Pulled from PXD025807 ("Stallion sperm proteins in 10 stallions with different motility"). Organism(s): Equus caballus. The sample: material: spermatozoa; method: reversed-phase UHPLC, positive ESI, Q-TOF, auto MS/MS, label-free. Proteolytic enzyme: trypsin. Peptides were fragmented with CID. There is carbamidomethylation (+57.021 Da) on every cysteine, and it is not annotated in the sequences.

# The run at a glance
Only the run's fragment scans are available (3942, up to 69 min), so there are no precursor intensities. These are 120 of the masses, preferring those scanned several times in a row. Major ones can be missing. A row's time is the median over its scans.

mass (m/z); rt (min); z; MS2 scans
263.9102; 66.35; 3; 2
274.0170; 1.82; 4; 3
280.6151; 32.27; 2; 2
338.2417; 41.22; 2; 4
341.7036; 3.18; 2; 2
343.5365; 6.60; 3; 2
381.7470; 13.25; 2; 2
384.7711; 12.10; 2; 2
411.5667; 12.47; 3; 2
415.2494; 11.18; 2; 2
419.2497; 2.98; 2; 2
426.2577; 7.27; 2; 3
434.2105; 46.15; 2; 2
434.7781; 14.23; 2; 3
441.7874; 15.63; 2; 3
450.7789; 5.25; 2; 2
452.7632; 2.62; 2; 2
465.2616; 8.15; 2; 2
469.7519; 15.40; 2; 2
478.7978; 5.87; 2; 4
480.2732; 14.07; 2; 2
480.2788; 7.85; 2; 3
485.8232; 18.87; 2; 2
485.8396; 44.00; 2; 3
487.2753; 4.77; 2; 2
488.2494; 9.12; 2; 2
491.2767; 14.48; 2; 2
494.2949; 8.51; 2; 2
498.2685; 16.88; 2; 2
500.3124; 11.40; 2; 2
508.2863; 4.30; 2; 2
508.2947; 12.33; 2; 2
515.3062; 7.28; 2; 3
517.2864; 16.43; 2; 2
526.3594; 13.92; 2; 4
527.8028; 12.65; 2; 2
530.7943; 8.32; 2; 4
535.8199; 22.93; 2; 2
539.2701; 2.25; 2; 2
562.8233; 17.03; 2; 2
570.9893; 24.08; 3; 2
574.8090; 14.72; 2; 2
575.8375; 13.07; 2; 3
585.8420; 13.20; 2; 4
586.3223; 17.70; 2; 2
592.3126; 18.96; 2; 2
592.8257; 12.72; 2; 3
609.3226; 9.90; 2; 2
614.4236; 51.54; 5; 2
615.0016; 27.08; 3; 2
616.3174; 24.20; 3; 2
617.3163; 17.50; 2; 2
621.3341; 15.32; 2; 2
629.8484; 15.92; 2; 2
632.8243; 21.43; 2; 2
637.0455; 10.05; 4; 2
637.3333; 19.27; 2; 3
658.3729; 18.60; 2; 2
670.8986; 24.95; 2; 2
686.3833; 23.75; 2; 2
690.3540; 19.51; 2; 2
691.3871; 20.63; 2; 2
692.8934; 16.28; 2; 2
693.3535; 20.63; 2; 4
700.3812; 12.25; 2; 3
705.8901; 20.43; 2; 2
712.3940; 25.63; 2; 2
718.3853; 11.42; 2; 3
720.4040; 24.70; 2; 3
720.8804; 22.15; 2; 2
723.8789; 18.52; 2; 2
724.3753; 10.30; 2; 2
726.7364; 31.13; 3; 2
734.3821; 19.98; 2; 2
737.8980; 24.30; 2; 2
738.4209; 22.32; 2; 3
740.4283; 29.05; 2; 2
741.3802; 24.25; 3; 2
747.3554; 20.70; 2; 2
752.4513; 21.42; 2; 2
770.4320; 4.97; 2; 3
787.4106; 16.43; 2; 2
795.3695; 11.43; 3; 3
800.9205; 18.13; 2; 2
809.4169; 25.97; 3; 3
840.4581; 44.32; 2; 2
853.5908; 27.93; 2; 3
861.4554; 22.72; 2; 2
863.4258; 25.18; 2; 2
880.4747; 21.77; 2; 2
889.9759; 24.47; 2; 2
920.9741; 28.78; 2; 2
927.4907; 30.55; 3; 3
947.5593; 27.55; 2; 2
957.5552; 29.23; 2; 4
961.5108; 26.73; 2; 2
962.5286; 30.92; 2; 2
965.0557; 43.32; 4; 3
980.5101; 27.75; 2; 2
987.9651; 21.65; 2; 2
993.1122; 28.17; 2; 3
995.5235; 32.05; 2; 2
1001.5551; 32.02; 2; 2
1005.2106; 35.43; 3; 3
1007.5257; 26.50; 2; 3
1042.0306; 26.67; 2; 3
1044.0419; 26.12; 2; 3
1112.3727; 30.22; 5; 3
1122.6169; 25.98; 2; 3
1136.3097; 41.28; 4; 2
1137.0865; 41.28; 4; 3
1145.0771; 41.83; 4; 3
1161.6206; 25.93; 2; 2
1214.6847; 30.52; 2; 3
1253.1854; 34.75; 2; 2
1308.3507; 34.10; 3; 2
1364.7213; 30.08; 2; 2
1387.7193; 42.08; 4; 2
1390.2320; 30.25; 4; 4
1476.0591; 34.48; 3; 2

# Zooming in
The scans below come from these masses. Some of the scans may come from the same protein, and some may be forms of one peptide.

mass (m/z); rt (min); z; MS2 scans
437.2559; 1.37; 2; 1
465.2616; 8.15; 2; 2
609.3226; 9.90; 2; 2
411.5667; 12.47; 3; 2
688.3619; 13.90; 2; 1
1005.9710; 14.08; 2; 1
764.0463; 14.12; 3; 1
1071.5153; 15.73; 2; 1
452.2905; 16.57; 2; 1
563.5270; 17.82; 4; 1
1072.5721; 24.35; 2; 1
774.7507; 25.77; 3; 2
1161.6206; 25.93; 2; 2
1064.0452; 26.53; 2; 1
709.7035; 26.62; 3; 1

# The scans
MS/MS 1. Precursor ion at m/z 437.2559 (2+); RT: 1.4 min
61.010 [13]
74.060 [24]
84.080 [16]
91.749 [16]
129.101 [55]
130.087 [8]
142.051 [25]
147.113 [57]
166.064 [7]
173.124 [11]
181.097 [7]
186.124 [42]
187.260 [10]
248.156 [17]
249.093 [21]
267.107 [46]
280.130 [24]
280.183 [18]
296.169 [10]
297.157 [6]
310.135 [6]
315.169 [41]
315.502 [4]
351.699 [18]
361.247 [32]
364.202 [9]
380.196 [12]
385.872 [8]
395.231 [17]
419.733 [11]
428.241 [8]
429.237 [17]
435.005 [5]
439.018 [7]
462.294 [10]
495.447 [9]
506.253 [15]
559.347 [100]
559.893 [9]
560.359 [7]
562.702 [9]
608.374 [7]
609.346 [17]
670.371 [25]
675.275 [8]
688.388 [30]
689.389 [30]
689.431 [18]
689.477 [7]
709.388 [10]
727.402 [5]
Rank 1: GKEPTLTK
Reliability: 99%
Source protein: Izumo sperm-oocyte fusion 1 (IZUMO1, A0A3Q2KUM8)
Interpreted peaks: Imm-T at 74.060 | Imm-K-17 at 84.080 | y1-18 at 129.101 | y1-17 at 130.087 | y1 at 147.113 | b2 at 186.124 | y2 at 248.156 | b3-18 at 297.157 | b3 at 315.169 | y3 at 361.247 | b7^2 at 364.202 | y4 at 462.294 | y5 at 559.347 | y6-18 at 670.371 | y6 at 688.388 | b7-18 at 709.388 | b7 at 727.402

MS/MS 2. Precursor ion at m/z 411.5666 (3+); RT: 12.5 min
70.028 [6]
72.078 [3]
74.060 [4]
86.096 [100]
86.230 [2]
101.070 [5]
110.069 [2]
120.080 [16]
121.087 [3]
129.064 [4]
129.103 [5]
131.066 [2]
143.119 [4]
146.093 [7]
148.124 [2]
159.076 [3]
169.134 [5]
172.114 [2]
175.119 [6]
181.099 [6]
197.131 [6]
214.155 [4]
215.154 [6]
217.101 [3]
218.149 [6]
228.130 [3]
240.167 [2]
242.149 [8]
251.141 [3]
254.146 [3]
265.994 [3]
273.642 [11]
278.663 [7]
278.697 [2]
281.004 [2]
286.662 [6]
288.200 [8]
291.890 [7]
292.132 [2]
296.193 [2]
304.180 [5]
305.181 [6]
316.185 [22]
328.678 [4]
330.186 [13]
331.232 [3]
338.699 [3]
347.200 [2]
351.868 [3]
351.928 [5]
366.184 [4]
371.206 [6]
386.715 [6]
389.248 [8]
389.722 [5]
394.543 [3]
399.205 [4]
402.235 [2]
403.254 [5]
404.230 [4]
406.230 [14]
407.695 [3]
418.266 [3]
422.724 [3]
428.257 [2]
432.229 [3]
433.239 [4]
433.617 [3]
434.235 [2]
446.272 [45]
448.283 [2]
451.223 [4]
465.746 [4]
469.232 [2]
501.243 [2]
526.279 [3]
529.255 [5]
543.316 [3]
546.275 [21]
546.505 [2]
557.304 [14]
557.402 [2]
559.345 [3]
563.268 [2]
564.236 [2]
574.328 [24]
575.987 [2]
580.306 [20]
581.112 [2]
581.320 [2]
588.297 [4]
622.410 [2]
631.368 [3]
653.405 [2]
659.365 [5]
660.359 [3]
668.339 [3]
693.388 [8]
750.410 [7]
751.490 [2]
Rank 1: FRQNLQGTLR
Reliability: 99%
Source protein: Acrosin (ACR, F6ZRT9)
Interpreted peaks: Imm-T at 74.060 | Imm-L/I at 86.096 | Imm-Q at 101.070 | Imm-F at 120.080 | int(GT) at 159.076 | y1 at 175.119 | int(LQ-28) at 214.155 | int(LQ) at 242.149 | b4^2 at 273.642 | y5-18^2 at 278.663 | y2 at 288.200 | b2 at 304.180 | b5^2 at 330.186 | y3 at 389.248 | b7^2 at 422.724 | y4-18 at 428.257 | b3 at 432.229 | y4 at 446.272 | b4-17 at 529.255 | y9^2 at 543.316 | b4 at 546.275 | y5-17 at 557.304 | y5 at 574.328 | a5 at 631.368 | b5 at 659.365

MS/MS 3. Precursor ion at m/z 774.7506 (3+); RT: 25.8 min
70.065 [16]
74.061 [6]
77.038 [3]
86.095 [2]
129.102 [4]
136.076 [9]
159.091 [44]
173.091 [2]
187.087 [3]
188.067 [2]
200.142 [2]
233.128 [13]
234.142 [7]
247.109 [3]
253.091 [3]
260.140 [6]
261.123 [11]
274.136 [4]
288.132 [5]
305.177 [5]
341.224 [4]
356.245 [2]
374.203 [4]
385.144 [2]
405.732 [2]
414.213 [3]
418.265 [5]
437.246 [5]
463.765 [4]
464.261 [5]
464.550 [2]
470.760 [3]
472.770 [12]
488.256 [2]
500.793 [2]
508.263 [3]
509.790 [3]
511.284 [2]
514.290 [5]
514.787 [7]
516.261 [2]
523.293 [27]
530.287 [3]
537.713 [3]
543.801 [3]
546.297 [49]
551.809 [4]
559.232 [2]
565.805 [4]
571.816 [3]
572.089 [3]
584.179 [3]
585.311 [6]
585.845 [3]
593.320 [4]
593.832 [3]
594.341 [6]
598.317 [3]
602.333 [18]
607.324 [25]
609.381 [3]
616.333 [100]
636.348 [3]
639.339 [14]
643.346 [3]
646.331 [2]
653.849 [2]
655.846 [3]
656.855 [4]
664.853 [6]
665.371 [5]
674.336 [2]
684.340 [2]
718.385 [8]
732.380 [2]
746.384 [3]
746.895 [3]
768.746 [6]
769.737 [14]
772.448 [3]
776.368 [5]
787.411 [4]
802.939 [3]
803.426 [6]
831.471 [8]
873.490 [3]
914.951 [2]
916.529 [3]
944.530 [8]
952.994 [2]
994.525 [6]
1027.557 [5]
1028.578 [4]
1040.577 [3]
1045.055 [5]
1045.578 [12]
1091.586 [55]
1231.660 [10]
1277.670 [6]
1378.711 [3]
Rank 1: AKRPGVYTATWPYLNWIASK
Reliability: 99%
Source protein: Acrosin (ACR, F6ZRT9)
Interpreted peaks: Imm-P at 70.065 | y1^2 at 74.061 | Imm-L/I at 86.095 | y1-18 at 129.102 | Imm-Y at 136.076 | Imm-W at 159.091 | int(TA) at 173.091 | b2 at 200.142 | int(PY-28) at 233.128 | y2 at 234.142 | int(TW-28) at 260.140 | int(PY) at 261.123 | int(TW) at 288.132 | y3 at 305.177 | b3 at 356.245 | int(LNW) at 414.213 | y4 at 418.265 | b8^2 at 437.246 | b9-18^2 at 463.765 | b9-17^2 at 464.261 | b9^2 at 472.770 | b10-18^2 at 514.290 | b10-17^2 at 514.787 | b10^2 at 523.293 | y9^2 at 546.297 | b11-18^2 at 607.324 | b6 at 609.381 | b11^2 at 616.333 | y10^2 at 639.339 | b12-18^2 at 655.846 | b12^2 at 664.853 | y6 at 718.385 | b13^2 at 746.384 | prec-18^3 at 768.746 | b7 at 772.448 | int(PYLNWI) at 787.411 | b14^2 at 802.939 | y7 at 831.471 | b8 at 873.490 | a9 at 916.529 | b9 at 944.530 | b16^2 at 952.994 | y8 at 994.525 | b10-18 at 1027.557 | b18^2 at 1045.055 | b10 at 1045.578 | y9 at 1091.586 | b11 at 1231.660 | y10 at 1277.670 | y11 at 1378.711

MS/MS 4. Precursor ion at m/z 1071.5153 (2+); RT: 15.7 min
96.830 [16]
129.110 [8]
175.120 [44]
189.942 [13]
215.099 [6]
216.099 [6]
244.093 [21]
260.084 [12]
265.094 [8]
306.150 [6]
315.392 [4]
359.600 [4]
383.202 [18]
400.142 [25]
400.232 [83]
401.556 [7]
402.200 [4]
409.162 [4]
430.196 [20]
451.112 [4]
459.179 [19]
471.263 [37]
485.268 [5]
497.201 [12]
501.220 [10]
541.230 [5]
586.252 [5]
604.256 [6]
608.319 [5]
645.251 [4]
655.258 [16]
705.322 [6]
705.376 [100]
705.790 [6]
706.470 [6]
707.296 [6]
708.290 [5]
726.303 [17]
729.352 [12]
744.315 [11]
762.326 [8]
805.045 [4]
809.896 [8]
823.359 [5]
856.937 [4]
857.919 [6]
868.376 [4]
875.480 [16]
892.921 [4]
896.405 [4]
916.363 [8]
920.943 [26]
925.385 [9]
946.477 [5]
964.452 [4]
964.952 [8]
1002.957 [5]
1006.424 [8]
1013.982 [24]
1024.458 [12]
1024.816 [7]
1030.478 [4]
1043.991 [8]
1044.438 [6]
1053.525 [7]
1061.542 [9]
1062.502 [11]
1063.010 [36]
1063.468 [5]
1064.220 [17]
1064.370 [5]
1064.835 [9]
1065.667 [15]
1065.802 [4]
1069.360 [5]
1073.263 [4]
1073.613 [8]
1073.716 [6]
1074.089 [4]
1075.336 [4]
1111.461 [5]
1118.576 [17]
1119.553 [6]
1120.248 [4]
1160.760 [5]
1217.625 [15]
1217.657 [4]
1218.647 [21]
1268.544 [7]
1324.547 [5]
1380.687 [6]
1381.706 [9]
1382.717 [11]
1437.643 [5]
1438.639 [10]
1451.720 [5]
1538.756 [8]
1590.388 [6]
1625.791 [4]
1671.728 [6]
Rank 1: DVSGASSSAYVGGEGIPHAPQR
Reliability: 99%
Source protein: Golgi associated RAB2B interactor family member 3 (GARIN3, A0A9L0SY79)
Interpreted peaks: y1 at 175.120 | b2 at 215.099 | int(SGA) at 216.099 | int(GGE) at 244.093 | y3-17 at 383.202 | y3 at 400.232 | b5 at 430.196 | y4 at 471.263 | b7-18 at 586.252 | b7 at 604.256 | y5 at 608.319 | y6 at 705.376 | b9-18 at 744.315 | b9 at 762.326 | y17^2 at 856.937 | y8 at 875.480 | y19^2 at 920.943 | b10 at 925.385 | y20^2 at 964.452 | y20^2 iso1 at 964.952 | b11-18 at 1006.424 | y21^2 at 1013.982 | b11 at 1024.458 | y10 at 1061.542 | prec-18^2 at 1062.502 | prec-17^2 at 1063.010 | b12-18 at 1063.468 | y11 at 1118.576 | y12 at 1217.625 | b15 at 1324.547 | y13 at 1380.687 | b16 at 1437.643 | y14 at 1451.720 | y15 at 1538.756 | y16 at 1625.791 | b18 at 1671.728

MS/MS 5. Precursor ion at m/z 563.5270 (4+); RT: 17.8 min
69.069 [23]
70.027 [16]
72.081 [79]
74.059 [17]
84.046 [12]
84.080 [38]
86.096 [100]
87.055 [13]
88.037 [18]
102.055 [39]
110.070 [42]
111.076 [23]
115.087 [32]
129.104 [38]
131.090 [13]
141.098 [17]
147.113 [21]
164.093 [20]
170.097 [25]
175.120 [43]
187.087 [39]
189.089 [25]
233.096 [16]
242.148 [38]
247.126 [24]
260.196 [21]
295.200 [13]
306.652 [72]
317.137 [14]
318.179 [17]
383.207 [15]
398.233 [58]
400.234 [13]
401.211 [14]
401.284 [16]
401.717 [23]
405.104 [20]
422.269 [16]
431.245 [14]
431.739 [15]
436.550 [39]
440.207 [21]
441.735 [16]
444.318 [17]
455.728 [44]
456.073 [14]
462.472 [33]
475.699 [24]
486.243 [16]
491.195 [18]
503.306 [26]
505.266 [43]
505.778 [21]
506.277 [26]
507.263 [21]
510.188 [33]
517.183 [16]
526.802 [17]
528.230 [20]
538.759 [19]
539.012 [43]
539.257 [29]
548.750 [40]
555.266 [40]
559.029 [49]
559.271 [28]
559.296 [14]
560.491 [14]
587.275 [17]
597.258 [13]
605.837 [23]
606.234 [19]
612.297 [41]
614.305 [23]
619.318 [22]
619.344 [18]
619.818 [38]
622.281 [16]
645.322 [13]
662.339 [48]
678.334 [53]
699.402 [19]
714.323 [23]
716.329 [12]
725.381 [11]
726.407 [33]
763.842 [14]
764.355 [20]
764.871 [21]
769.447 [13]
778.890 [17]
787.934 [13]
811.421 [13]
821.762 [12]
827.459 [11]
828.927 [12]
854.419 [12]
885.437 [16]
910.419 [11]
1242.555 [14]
Rank 1: VHRKEDMILDCELNWHR
Reliability: 99%
Source protein: Izumo sperm-oocyte fusion 1 (IZUMO1, A0A3Q2KUM8)
Interpreted peaks: Imm-V at 72.081 | Imm-E-18 at 84.046 | Imm-K-17 at 84.080 | Imm-L/I at 86.096 | Imm-N at 87.055 | Imm-E at 102.055 | Imm-H at 110.070 | y1 at 175.120 | y4^2 at 306.652 | b6^2 at 383.207 | int(DCE) at 405.104 | b7-17^2 at 440.207 | b8^2 at 505.266 | y16^4 at 538.759 | y16^4 iso1 at 539.012 | prec-18^4 at 559.029 | prec-17^4 at 559.271 | y4 at 612.297 | b10^2 at 619.318 | y10^2 at 678.334 | y5 at 725.381 | y6 at 854.419 | y9 at 1242.555

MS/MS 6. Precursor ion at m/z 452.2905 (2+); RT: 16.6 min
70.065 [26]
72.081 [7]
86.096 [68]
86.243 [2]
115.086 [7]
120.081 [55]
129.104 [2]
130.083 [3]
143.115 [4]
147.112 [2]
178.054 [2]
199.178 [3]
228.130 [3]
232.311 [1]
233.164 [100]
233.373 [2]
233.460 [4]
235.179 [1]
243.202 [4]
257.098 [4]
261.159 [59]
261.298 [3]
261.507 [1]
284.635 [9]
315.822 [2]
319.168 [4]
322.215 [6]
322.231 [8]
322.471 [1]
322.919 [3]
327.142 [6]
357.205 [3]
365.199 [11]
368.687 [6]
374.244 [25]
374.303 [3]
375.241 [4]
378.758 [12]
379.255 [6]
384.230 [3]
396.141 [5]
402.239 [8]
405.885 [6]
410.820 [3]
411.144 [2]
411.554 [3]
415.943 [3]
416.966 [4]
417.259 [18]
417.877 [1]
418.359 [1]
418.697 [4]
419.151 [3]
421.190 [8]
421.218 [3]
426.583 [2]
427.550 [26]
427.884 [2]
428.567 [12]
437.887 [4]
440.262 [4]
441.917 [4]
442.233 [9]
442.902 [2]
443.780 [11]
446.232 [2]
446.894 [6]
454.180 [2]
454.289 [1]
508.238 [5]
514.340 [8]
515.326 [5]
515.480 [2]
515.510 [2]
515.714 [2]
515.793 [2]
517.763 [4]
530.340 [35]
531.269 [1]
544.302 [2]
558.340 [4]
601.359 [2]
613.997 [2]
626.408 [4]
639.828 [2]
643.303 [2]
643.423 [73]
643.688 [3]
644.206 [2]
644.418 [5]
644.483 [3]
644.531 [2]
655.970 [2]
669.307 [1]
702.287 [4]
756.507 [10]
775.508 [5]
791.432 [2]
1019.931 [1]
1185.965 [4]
Rank 1: FLLINRK
Reliability: 99%
Source protein: Solute carrier family 2, facilitated glucose transporter member 3 (SLC2A3, A0A9L0RYT5)
Interpreted peaks: Imm-L/I at 86.096 | Imm-F at 120.081 | y1-18 at 129.104 | y1 at 147.112 | a2 at 233.164 | b2 at 261.159 | y5^2 at 322.215 | b3 at 374.244 | y6^2 at 378.758 | y3 at 417.259 | prec-17^2 at 443.780 | y4 at 530.340 | y5 at 643.423 | y6 at 756.507

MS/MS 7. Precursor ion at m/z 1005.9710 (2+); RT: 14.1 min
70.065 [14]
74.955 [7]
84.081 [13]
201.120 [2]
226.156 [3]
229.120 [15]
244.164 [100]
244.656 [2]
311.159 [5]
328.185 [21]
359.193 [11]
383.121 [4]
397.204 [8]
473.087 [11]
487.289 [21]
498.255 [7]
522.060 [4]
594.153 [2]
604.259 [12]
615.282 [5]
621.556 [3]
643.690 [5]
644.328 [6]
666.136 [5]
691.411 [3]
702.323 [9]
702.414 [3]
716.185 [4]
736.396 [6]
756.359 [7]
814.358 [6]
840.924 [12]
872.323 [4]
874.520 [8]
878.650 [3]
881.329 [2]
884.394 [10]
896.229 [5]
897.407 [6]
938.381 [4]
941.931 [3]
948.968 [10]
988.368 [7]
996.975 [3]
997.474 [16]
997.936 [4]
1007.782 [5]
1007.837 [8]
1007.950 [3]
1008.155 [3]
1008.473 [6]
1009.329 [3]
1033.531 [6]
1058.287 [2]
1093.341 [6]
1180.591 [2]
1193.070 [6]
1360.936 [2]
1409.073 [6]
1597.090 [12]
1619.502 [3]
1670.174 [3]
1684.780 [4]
Rank 1: DIVSTDAEFDESSKKDPK
Reliability: 90%
Source protein: Cylicin 1 (CYLC1, A0A9L0TK52)
Interpreted peaks: Imm-P at 70.065 | Imm-K-17 at 84.081 | a2 at 201.120 | y2-18 at 226.156 | b2 at 229.120 | y2 at 244.164 | b3 at 328.185 | y3 at 359.193 | b4-18 at 397.204 | y4 at 487.289 | b5-18 at 498.255 | b7 at 702.323 | y6 at 702.414 | b16^2 at 884.394 | prec-18^2 at 996.975 | prec-17^2 at 997.474 | y9 at 1033.531 | y10 at 1180.591

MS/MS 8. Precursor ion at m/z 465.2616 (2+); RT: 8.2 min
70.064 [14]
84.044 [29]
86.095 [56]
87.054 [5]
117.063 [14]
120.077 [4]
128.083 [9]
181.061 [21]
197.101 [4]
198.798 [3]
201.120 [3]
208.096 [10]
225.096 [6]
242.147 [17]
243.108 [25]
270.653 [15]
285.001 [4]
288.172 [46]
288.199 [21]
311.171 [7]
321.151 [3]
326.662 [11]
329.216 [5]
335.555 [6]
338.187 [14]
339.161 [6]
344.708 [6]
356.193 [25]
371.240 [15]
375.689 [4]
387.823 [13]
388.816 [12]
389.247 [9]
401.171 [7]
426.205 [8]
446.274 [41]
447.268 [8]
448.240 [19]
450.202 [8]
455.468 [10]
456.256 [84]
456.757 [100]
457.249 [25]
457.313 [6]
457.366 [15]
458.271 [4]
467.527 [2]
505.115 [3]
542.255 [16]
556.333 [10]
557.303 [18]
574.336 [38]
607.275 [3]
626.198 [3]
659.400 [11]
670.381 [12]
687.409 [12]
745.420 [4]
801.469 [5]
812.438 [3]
Relative to scan 2, this peptide measures about 303.17 Da lighter. The peaks in common include scan 2's y2, y3, y4 and y5. Moved by the same mass: that scan's b4 to 243.108 (b2 here), b5 to 356.193 (b3 here).
Rank 1: QNLQGTLR
Reliability: 99%
Source protein: Acrosin (ACR, F6ZRT9)
Interpreted peaks: Imm-Q-17 at 84.044 | Imm-L/I at 86.095 | Imm-N at 87.054 | b2-18 at 225.096 | int(LQ) at 242.147 | b2 at 243.108 | y2 at 288.199 | b3-18 at 338.187 | b3-17 at 339.161 | b3 at 356.193 | y3-18 at 371.240 | y3 at 389.247 | y4 at 446.274 | prec-18^2 at 456.256 | prec-17^2 at 456.757 | y5-17 at 557.303 | y5 at 574.336 | y6-17 at 670.381 | y6 at 687.409 | y7 at 801.469

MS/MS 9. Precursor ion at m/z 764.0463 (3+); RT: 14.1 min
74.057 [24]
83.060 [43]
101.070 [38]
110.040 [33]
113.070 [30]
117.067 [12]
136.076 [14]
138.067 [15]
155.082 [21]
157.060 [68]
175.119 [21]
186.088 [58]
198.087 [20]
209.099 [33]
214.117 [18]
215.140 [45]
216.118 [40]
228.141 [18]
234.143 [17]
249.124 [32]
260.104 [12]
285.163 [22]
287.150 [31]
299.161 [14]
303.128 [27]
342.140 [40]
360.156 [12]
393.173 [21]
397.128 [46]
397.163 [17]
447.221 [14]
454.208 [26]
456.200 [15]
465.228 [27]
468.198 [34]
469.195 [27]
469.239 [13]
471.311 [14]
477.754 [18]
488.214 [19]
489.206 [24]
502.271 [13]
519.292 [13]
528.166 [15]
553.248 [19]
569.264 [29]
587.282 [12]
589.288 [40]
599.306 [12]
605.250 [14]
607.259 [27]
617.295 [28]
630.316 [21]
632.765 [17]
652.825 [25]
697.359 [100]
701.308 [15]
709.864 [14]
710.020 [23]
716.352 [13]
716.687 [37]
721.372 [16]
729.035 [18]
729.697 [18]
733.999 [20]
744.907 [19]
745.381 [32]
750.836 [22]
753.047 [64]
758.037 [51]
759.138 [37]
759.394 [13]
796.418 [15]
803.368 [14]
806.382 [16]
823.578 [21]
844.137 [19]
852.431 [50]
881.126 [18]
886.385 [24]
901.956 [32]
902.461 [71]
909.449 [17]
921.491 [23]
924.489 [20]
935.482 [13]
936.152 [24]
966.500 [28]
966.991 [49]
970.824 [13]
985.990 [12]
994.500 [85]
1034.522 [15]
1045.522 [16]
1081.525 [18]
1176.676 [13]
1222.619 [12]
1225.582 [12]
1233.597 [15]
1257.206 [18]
Rank 1: SGGTGQVNTALAGAATKGPGESGSSK
Reliability: 90%
Source protein: Golgi associated RAB2B interactor family member 3 (GARIN3, A0A9L0SY79)
Interpreted peaks: Imm-Q at 101.070 | a2 at 117.067 | y2 at 234.143 | b4 at 303.128 | b5-18 at 342.140 | b5 at 360.156 | y5-18 at 447.221 | y5 at 465.228 | b6 at 488.214 | b7-18 at 569.264 | b7 at 587.282 | y14^2 at 617.295 | y15^2 at 652.825 | b8 at 701.308 | prec-18^3 at 758.037 | y19^2 at 852.431 | y20^2 at 901.956 | y22-17^2 at 985.990 | y22^2 at 994.500 | y11 at 1034.522 | y14 at 1233.597

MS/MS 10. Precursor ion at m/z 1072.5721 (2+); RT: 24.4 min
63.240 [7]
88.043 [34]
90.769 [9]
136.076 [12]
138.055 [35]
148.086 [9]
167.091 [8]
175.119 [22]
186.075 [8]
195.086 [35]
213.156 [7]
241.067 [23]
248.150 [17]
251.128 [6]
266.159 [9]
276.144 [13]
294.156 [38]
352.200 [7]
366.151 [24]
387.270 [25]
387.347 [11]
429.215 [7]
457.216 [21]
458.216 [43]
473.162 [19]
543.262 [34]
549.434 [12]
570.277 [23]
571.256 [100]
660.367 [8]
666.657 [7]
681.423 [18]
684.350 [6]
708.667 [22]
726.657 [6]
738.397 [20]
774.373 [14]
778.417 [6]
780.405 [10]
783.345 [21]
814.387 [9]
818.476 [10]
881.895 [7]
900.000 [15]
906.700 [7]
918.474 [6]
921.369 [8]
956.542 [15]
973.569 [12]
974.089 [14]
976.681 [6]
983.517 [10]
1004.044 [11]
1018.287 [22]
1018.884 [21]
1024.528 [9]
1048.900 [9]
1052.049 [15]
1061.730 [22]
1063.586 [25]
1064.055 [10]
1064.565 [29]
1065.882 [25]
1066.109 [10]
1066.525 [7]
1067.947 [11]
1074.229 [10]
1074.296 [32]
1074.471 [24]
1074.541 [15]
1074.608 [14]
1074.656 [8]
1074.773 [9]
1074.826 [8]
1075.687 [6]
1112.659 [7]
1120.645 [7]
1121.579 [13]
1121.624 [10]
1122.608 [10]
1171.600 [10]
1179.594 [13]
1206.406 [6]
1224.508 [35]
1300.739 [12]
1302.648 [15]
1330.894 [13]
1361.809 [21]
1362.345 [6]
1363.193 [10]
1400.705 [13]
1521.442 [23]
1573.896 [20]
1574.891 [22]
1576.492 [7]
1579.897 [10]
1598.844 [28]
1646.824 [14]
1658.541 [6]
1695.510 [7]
Rank 1: HGVYNPDKIFGVTTLDIVR
Reliability: 99%
Source protein: Malate dehydrogenase (MDH2, F6TYW4)
Interpreted peaks: Imm-Y at 136.076 | a2 at 167.091 | y1 at 175.119 | b2 at 195.086 | a3 at 266.159 | b3-18 at 276.144 | b3 at 294.156 | y3 at 387.270 | b4 at 457.216 | b5 at 571.256 | y12^2 at 681.423 | b7 at 783.345 | y9-17 at 956.542 | y9 at 973.569 | y18^2 at 1004.044 | b9 at 1024.528 | prec-18^2 at 1063.586 | prec-17^2 at 1064.055 | y10 at 1120.645 | b10 at 1171.600 | y12 at 1361.809 | y14 at 1573.896 | y14 iso1 at 1574.891

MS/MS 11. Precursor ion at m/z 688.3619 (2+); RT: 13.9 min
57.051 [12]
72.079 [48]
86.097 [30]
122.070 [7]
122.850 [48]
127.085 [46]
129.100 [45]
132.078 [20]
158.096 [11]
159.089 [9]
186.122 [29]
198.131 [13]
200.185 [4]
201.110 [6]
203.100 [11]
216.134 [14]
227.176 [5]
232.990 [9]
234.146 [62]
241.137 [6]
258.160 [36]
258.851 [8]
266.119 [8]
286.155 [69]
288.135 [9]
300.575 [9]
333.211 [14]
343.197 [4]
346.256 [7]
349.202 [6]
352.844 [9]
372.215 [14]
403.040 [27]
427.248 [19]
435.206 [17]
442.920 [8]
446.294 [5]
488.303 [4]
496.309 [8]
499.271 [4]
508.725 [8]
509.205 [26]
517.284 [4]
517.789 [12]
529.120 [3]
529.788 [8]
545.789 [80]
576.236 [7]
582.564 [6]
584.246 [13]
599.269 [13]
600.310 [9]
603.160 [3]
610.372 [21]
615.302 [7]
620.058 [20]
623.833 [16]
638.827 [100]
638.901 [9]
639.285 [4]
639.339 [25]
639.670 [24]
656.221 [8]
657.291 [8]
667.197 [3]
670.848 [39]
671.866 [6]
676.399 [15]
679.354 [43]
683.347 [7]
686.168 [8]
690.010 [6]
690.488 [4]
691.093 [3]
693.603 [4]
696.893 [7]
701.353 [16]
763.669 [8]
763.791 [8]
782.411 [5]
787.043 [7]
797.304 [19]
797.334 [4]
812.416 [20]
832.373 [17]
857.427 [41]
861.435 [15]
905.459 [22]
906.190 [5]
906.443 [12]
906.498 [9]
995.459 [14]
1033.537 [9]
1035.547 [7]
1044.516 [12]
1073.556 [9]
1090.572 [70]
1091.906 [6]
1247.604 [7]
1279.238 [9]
Rank 1: VWGKNDETLVSK
Reliability: 99%
Source protein: Izumo sperm-oocyte fusion 1 (IZUMO1, A0A3Q2KUM8)
Interpreted peaks: Imm-V at 72.079 | Imm-L/I at 86.097 | y2-18 at 216.134 | y2 at 234.146 | a2 at 258.160 | b2 at 286.155 | y3 at 333.211 | y4 at 446.294 | y9^2 at 517.284 | y10^2 at 545.789 | b11^2 at 615.302 | y11^2 at 638.827 | y6 at 676.399 | prec-18^2 at 679.354 | y8 at 905.459 | y9 at 1033.537 | y10-17 at 1073.556 | y10 at 1090.572

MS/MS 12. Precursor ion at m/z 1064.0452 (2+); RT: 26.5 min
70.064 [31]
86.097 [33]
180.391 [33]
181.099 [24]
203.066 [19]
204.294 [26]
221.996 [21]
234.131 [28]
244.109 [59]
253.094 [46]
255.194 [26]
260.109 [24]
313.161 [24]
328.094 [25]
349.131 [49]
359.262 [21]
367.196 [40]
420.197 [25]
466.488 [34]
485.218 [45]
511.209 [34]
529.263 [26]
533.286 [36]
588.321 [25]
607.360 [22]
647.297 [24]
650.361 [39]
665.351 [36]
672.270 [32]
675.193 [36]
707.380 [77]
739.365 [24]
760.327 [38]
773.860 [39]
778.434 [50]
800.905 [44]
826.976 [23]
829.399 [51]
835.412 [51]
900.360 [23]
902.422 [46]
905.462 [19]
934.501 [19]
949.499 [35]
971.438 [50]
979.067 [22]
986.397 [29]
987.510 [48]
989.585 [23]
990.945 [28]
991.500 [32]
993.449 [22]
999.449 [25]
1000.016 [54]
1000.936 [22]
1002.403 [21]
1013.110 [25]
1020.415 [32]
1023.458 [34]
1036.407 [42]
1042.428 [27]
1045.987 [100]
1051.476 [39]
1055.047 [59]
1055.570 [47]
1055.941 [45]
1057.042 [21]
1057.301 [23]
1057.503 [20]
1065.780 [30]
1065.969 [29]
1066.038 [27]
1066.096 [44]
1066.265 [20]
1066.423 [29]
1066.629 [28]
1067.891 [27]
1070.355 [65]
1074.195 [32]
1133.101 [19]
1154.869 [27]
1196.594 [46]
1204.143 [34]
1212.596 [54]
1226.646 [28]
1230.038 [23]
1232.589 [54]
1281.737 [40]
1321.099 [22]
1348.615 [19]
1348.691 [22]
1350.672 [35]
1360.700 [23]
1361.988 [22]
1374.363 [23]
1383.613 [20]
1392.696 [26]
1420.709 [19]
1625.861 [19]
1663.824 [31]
Rank 1: AGPPRVPQTCWVAGWGFLK
Reliability: 90%
Source protein: Acrosin (ACR, F6ZRT9)
Interpreted peaks: Imm-P at 70.064 | Imm-L/I at 86.097 | y5 at 650.361 | y6 at 707.380 | b14^2 at 739.365 | y7 at 778.434 | y17-17^2 at 991.500 | y17^2 at 1000.016 | prec-18^2 at 1055.047 | b11-18 at 1232.589 | b13 at 1420.709 | b15 at 1663.824

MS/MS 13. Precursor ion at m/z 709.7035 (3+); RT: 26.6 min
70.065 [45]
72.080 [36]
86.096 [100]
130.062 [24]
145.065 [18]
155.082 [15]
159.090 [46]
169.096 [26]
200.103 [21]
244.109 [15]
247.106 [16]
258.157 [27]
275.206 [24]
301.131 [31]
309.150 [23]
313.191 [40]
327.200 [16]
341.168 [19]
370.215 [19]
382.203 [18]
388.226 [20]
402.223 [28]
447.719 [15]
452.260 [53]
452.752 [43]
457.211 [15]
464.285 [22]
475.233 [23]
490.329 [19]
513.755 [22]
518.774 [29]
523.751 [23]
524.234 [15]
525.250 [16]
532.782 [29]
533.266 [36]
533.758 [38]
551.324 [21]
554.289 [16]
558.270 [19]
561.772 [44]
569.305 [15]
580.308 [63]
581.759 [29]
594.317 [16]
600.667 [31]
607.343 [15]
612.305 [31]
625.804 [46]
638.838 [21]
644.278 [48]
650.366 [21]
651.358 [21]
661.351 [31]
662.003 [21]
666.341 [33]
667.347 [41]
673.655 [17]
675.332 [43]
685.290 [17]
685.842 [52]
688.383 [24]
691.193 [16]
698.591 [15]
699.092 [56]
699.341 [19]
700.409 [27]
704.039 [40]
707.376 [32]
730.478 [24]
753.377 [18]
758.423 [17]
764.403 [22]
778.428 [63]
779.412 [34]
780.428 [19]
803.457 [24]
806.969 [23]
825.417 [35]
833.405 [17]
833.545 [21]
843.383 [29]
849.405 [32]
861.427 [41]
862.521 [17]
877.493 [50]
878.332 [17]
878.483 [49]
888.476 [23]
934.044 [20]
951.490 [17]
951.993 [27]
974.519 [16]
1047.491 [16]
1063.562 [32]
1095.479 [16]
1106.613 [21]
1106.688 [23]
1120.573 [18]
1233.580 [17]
Same neutral mass as scan 12, at another charge and at about the same time. Recurring here: that scan's y5, y6 and y7.
Rank 1: AGPPRVPQTCWVAGWGFLK
Reliability: 99%
Source protein: Acrosin (ACR, F6ZRT9)
Interpreted peaks: Imm-P at 70.065 | Imm-V at 72.080 | Imm-L/I at 86.096 | Imm-W at 159.090 | int(GWG) at 301.131 | b8^2 at 402.223 | b9^2 at 452.752 | y4 at 464.285 | y10^2 at 612.305 | b11^2 at 625.804 | y5 at 650.366 | b12-18^2 at 666.341 | b12^2 at 675.332 | prec-17^3 at 704.039 | y6 at 707.376 | y7 at 778.428 | b8 at 803.457 | y8 at 877.493 | y16^2 at 951.490 | y16^2 iso1 at 951.993 | b10-17 at 1047.491 | y9 at 1063.562 | b11-17 at 1233.580

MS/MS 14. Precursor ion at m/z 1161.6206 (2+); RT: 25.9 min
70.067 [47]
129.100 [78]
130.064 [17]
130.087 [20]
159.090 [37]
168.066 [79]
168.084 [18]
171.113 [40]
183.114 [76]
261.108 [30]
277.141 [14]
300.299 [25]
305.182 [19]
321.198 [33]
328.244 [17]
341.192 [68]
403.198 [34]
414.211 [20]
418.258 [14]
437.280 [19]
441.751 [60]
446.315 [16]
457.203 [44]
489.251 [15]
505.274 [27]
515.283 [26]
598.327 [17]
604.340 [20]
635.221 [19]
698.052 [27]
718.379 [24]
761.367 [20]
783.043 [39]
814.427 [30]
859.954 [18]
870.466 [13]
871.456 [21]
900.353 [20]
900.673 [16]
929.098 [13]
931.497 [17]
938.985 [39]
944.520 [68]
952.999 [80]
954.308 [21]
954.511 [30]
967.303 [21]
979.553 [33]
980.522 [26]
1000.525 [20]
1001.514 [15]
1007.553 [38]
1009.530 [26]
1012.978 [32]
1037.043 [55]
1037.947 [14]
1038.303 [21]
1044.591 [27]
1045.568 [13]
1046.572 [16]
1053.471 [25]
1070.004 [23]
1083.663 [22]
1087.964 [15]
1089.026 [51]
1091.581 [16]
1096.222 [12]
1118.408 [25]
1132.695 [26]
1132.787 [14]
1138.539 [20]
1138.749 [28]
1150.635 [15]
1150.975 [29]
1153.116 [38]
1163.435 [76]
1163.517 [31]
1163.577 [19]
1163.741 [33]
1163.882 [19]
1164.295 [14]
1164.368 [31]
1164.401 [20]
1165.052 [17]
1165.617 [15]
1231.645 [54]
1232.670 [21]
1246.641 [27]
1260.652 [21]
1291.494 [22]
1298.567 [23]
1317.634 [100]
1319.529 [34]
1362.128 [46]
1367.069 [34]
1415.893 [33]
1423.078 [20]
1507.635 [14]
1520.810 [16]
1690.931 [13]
Same neutral mass as scan 3, in a different charge state and at about the same time. The peaks in common include scan 3's b9, b10, b11, b16^2, y3, y4, y6 and y9.
Rank 1: AKRPGVYTATWPYLNWIASK
Reliability: 90%
Source protein: Acrosin (ACR, F6ZRT9)
Interpreted peaks: Imm-P at 70.067 | y1-18 at 129.100 | y1-17 at 130.087 | Imm-W at 159.090 | b2-17 at 183.114 | y3 at 305.182 | a3 at 328.244 | int(LNW) at 414.211 | y4 at 418.258 | y5 at 604.340 | y6 at 718.379 | y7-17 at 814.427 | b15^2 at 859.954 | b9 at 944.520 | b16^2 at 952.999 | b17-18^2 at 1000.525 | b17^2 at 1009.530 | b10 at 1045.568 | b10 iso1 at 1046.572 | y9 at 1091.581 | prec-17^2 at 1153.116 | b11 at 1231.645 | y10-17 at 1260.652

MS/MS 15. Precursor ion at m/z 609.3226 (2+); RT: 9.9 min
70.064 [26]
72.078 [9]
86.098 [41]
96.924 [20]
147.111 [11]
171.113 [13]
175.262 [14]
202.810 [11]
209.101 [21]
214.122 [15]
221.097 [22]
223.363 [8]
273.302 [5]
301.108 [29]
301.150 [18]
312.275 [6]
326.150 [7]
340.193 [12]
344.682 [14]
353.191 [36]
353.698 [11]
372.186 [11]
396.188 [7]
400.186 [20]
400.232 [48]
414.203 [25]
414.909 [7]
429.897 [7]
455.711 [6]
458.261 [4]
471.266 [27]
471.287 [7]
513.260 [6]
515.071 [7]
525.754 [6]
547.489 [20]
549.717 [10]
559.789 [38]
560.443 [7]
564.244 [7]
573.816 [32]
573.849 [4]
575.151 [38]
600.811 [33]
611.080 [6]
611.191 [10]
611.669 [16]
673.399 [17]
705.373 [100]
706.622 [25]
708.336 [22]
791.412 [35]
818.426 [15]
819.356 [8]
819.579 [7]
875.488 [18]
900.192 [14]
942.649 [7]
Compared with scan 4, the neutral mass is about 924.39 Da lighter. Shared peaks include scan 4's y3, y4, y6 and y8. Moved by the same mass: scan 4's b16 to 513.260 (b6 here).
Rank 1: VGGEGIPHAPQR
Reliability: 99%
Source protein: Golgi associated RAB2B interactor family member 3 (GARIN3, A0A9L0SY79)
Interpreted peaks: Imm-P at 70.064 | Imm-V at 72.078 | Imm-L/I at 86.098 | int(GI) at 171.113 | b3 at 214.122 | y6-17^2 at 344.682 | y6^2 at 353.191 | a5 at 372.186 | b5 at 400.186 | y3 at 400.232 | y4 at 471.266 | b6 at 513.260 | y11^2 at 559.789 | prec-17^2 at 600.811 | y6 at 705.373 | b9 at 818.426 | y8 at 875.488

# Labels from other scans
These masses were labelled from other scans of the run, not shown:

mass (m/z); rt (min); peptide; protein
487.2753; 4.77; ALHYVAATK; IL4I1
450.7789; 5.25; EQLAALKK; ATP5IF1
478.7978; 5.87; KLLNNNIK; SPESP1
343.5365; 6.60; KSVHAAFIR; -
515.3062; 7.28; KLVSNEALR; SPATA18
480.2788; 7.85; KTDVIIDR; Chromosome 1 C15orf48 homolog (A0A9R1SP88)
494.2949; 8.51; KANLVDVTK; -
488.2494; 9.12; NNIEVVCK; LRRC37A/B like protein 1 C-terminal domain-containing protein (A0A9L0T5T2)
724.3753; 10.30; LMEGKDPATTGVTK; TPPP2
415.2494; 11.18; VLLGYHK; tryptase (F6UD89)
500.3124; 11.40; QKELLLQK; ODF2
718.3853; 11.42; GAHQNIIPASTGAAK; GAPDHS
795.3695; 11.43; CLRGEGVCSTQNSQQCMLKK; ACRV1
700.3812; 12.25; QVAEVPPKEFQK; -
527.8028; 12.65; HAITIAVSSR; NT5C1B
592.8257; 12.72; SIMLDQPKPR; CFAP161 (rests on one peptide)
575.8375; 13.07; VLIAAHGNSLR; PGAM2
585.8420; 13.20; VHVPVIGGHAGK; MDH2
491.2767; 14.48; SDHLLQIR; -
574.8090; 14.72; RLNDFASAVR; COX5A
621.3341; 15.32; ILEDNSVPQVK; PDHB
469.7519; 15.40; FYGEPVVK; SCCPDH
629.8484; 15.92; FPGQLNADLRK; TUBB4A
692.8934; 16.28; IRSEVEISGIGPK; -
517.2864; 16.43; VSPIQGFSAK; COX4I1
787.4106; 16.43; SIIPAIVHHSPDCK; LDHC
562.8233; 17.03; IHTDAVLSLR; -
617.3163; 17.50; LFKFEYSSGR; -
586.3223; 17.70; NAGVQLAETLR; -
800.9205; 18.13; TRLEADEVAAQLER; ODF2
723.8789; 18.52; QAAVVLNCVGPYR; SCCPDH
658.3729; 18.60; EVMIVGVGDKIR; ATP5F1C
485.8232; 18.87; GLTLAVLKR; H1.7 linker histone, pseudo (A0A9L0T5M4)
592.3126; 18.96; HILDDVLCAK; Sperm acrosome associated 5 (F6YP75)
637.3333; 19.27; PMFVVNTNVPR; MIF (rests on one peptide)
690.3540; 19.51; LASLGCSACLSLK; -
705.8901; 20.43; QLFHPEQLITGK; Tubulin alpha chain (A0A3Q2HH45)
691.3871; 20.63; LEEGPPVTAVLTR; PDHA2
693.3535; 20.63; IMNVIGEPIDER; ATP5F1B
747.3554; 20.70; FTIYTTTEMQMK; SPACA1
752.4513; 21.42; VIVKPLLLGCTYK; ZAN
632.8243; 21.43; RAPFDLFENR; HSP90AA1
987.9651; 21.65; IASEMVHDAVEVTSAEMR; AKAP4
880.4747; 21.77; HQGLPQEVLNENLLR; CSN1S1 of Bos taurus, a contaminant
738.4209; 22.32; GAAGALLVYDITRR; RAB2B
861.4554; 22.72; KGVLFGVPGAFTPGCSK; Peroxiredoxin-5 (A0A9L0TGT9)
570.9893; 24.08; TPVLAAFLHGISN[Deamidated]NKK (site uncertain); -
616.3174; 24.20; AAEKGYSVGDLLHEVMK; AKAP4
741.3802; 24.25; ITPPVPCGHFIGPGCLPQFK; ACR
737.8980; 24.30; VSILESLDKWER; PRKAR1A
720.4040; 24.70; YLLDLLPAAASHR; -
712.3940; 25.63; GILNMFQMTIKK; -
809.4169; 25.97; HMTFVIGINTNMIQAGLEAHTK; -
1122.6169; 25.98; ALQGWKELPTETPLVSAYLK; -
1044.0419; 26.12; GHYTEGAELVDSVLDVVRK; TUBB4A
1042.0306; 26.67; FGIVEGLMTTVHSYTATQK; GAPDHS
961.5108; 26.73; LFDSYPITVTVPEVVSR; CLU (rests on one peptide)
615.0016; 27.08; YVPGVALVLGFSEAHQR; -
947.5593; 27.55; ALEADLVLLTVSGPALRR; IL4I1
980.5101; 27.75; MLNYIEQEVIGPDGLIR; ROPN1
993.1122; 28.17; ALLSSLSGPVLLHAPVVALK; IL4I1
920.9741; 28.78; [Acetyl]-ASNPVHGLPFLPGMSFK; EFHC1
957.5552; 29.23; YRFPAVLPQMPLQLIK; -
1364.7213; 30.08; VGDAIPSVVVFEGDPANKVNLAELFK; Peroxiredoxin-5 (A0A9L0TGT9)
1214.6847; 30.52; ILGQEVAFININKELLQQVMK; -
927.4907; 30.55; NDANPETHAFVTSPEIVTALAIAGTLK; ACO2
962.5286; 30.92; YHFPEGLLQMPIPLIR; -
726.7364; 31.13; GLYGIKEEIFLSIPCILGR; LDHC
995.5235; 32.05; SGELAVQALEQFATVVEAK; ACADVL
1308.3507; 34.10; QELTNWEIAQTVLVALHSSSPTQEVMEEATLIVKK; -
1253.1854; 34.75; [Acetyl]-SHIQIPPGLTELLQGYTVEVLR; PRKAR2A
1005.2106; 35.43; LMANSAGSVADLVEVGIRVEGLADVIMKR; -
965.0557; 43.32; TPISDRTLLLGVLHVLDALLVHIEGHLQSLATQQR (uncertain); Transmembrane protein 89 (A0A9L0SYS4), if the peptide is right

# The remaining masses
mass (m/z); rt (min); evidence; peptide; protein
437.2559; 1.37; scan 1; GKEPTLTK; IZUMO1
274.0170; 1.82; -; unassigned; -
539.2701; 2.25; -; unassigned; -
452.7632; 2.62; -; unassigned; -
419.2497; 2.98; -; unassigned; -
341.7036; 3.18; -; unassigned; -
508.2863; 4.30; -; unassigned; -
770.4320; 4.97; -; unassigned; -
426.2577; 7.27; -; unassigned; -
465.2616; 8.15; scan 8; QNLQGTLR; ACR
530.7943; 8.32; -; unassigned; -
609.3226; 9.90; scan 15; VGGEGIPHAPQR; GARIN3
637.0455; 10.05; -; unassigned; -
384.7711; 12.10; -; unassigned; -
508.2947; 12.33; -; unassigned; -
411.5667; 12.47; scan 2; FRQNLQGTLR; ACR
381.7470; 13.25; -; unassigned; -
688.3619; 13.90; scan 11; VWGKNDETLVSK; IZUMO1
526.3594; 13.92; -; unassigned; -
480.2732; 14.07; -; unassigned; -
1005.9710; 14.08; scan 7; DIVSTDAEFDESSKKDPK; CYLC1
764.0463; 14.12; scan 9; SGGTGQVNTALAGAATKGPGESGSSK; GARIN3
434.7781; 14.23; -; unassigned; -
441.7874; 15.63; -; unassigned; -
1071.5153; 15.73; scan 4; DVSGASSSAYVGGEGIPHAPQR; GARIN3
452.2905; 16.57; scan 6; FLLINRK; SLC2A3
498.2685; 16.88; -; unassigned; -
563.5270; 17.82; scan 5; VHRKEDMILDCELNWHR; IZUMO1
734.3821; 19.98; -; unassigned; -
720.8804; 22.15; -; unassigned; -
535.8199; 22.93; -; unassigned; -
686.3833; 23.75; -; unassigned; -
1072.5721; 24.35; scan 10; HGVYNPDKIFGVTTLDIVR; MDH2
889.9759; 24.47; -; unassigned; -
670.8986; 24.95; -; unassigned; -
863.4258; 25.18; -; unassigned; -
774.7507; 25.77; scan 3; AKRPGVYTATWPYLNWIASK; ACR
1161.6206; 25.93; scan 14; AKRPGVYTATWPYLNWIASK; ACR
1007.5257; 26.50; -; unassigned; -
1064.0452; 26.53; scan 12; AGPPRVPQTCWVAGWGFLK; ACR
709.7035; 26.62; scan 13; AGPPRVPQTCWVAGWGFLK; ACR
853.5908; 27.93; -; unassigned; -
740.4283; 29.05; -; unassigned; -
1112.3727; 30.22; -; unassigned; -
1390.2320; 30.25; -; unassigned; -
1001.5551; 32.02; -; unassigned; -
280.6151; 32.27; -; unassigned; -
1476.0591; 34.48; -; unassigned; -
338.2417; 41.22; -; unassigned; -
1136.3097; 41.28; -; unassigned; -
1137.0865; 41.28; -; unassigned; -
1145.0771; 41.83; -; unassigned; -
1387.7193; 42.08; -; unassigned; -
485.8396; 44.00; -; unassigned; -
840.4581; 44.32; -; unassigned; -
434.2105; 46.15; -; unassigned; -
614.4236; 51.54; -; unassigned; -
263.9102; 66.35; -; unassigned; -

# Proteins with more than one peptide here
- Scans 1, 5 and 11: 3 peptides of Izumo sperm-oocyte fusion 1 (IZUMO1, A0A3Q2KUM8). These scans cover residues 172-188 and 201-220 of its 358 residues.
- Scans 2, 3, 8, 12, 13 and 14: 4 peptides of Acrosin (ACR, F6ZRT9). These scans cover residues 33-42, 169-187 and 270-289 of its 402 residues.
- Scans 4, 9 and 15: 3 peptides of Golgi associated RAB2B interactor family member 3 (GARIN3, A0A9L0SY79). These scans cover residues 277-298 and 340-365 of its 641 residues.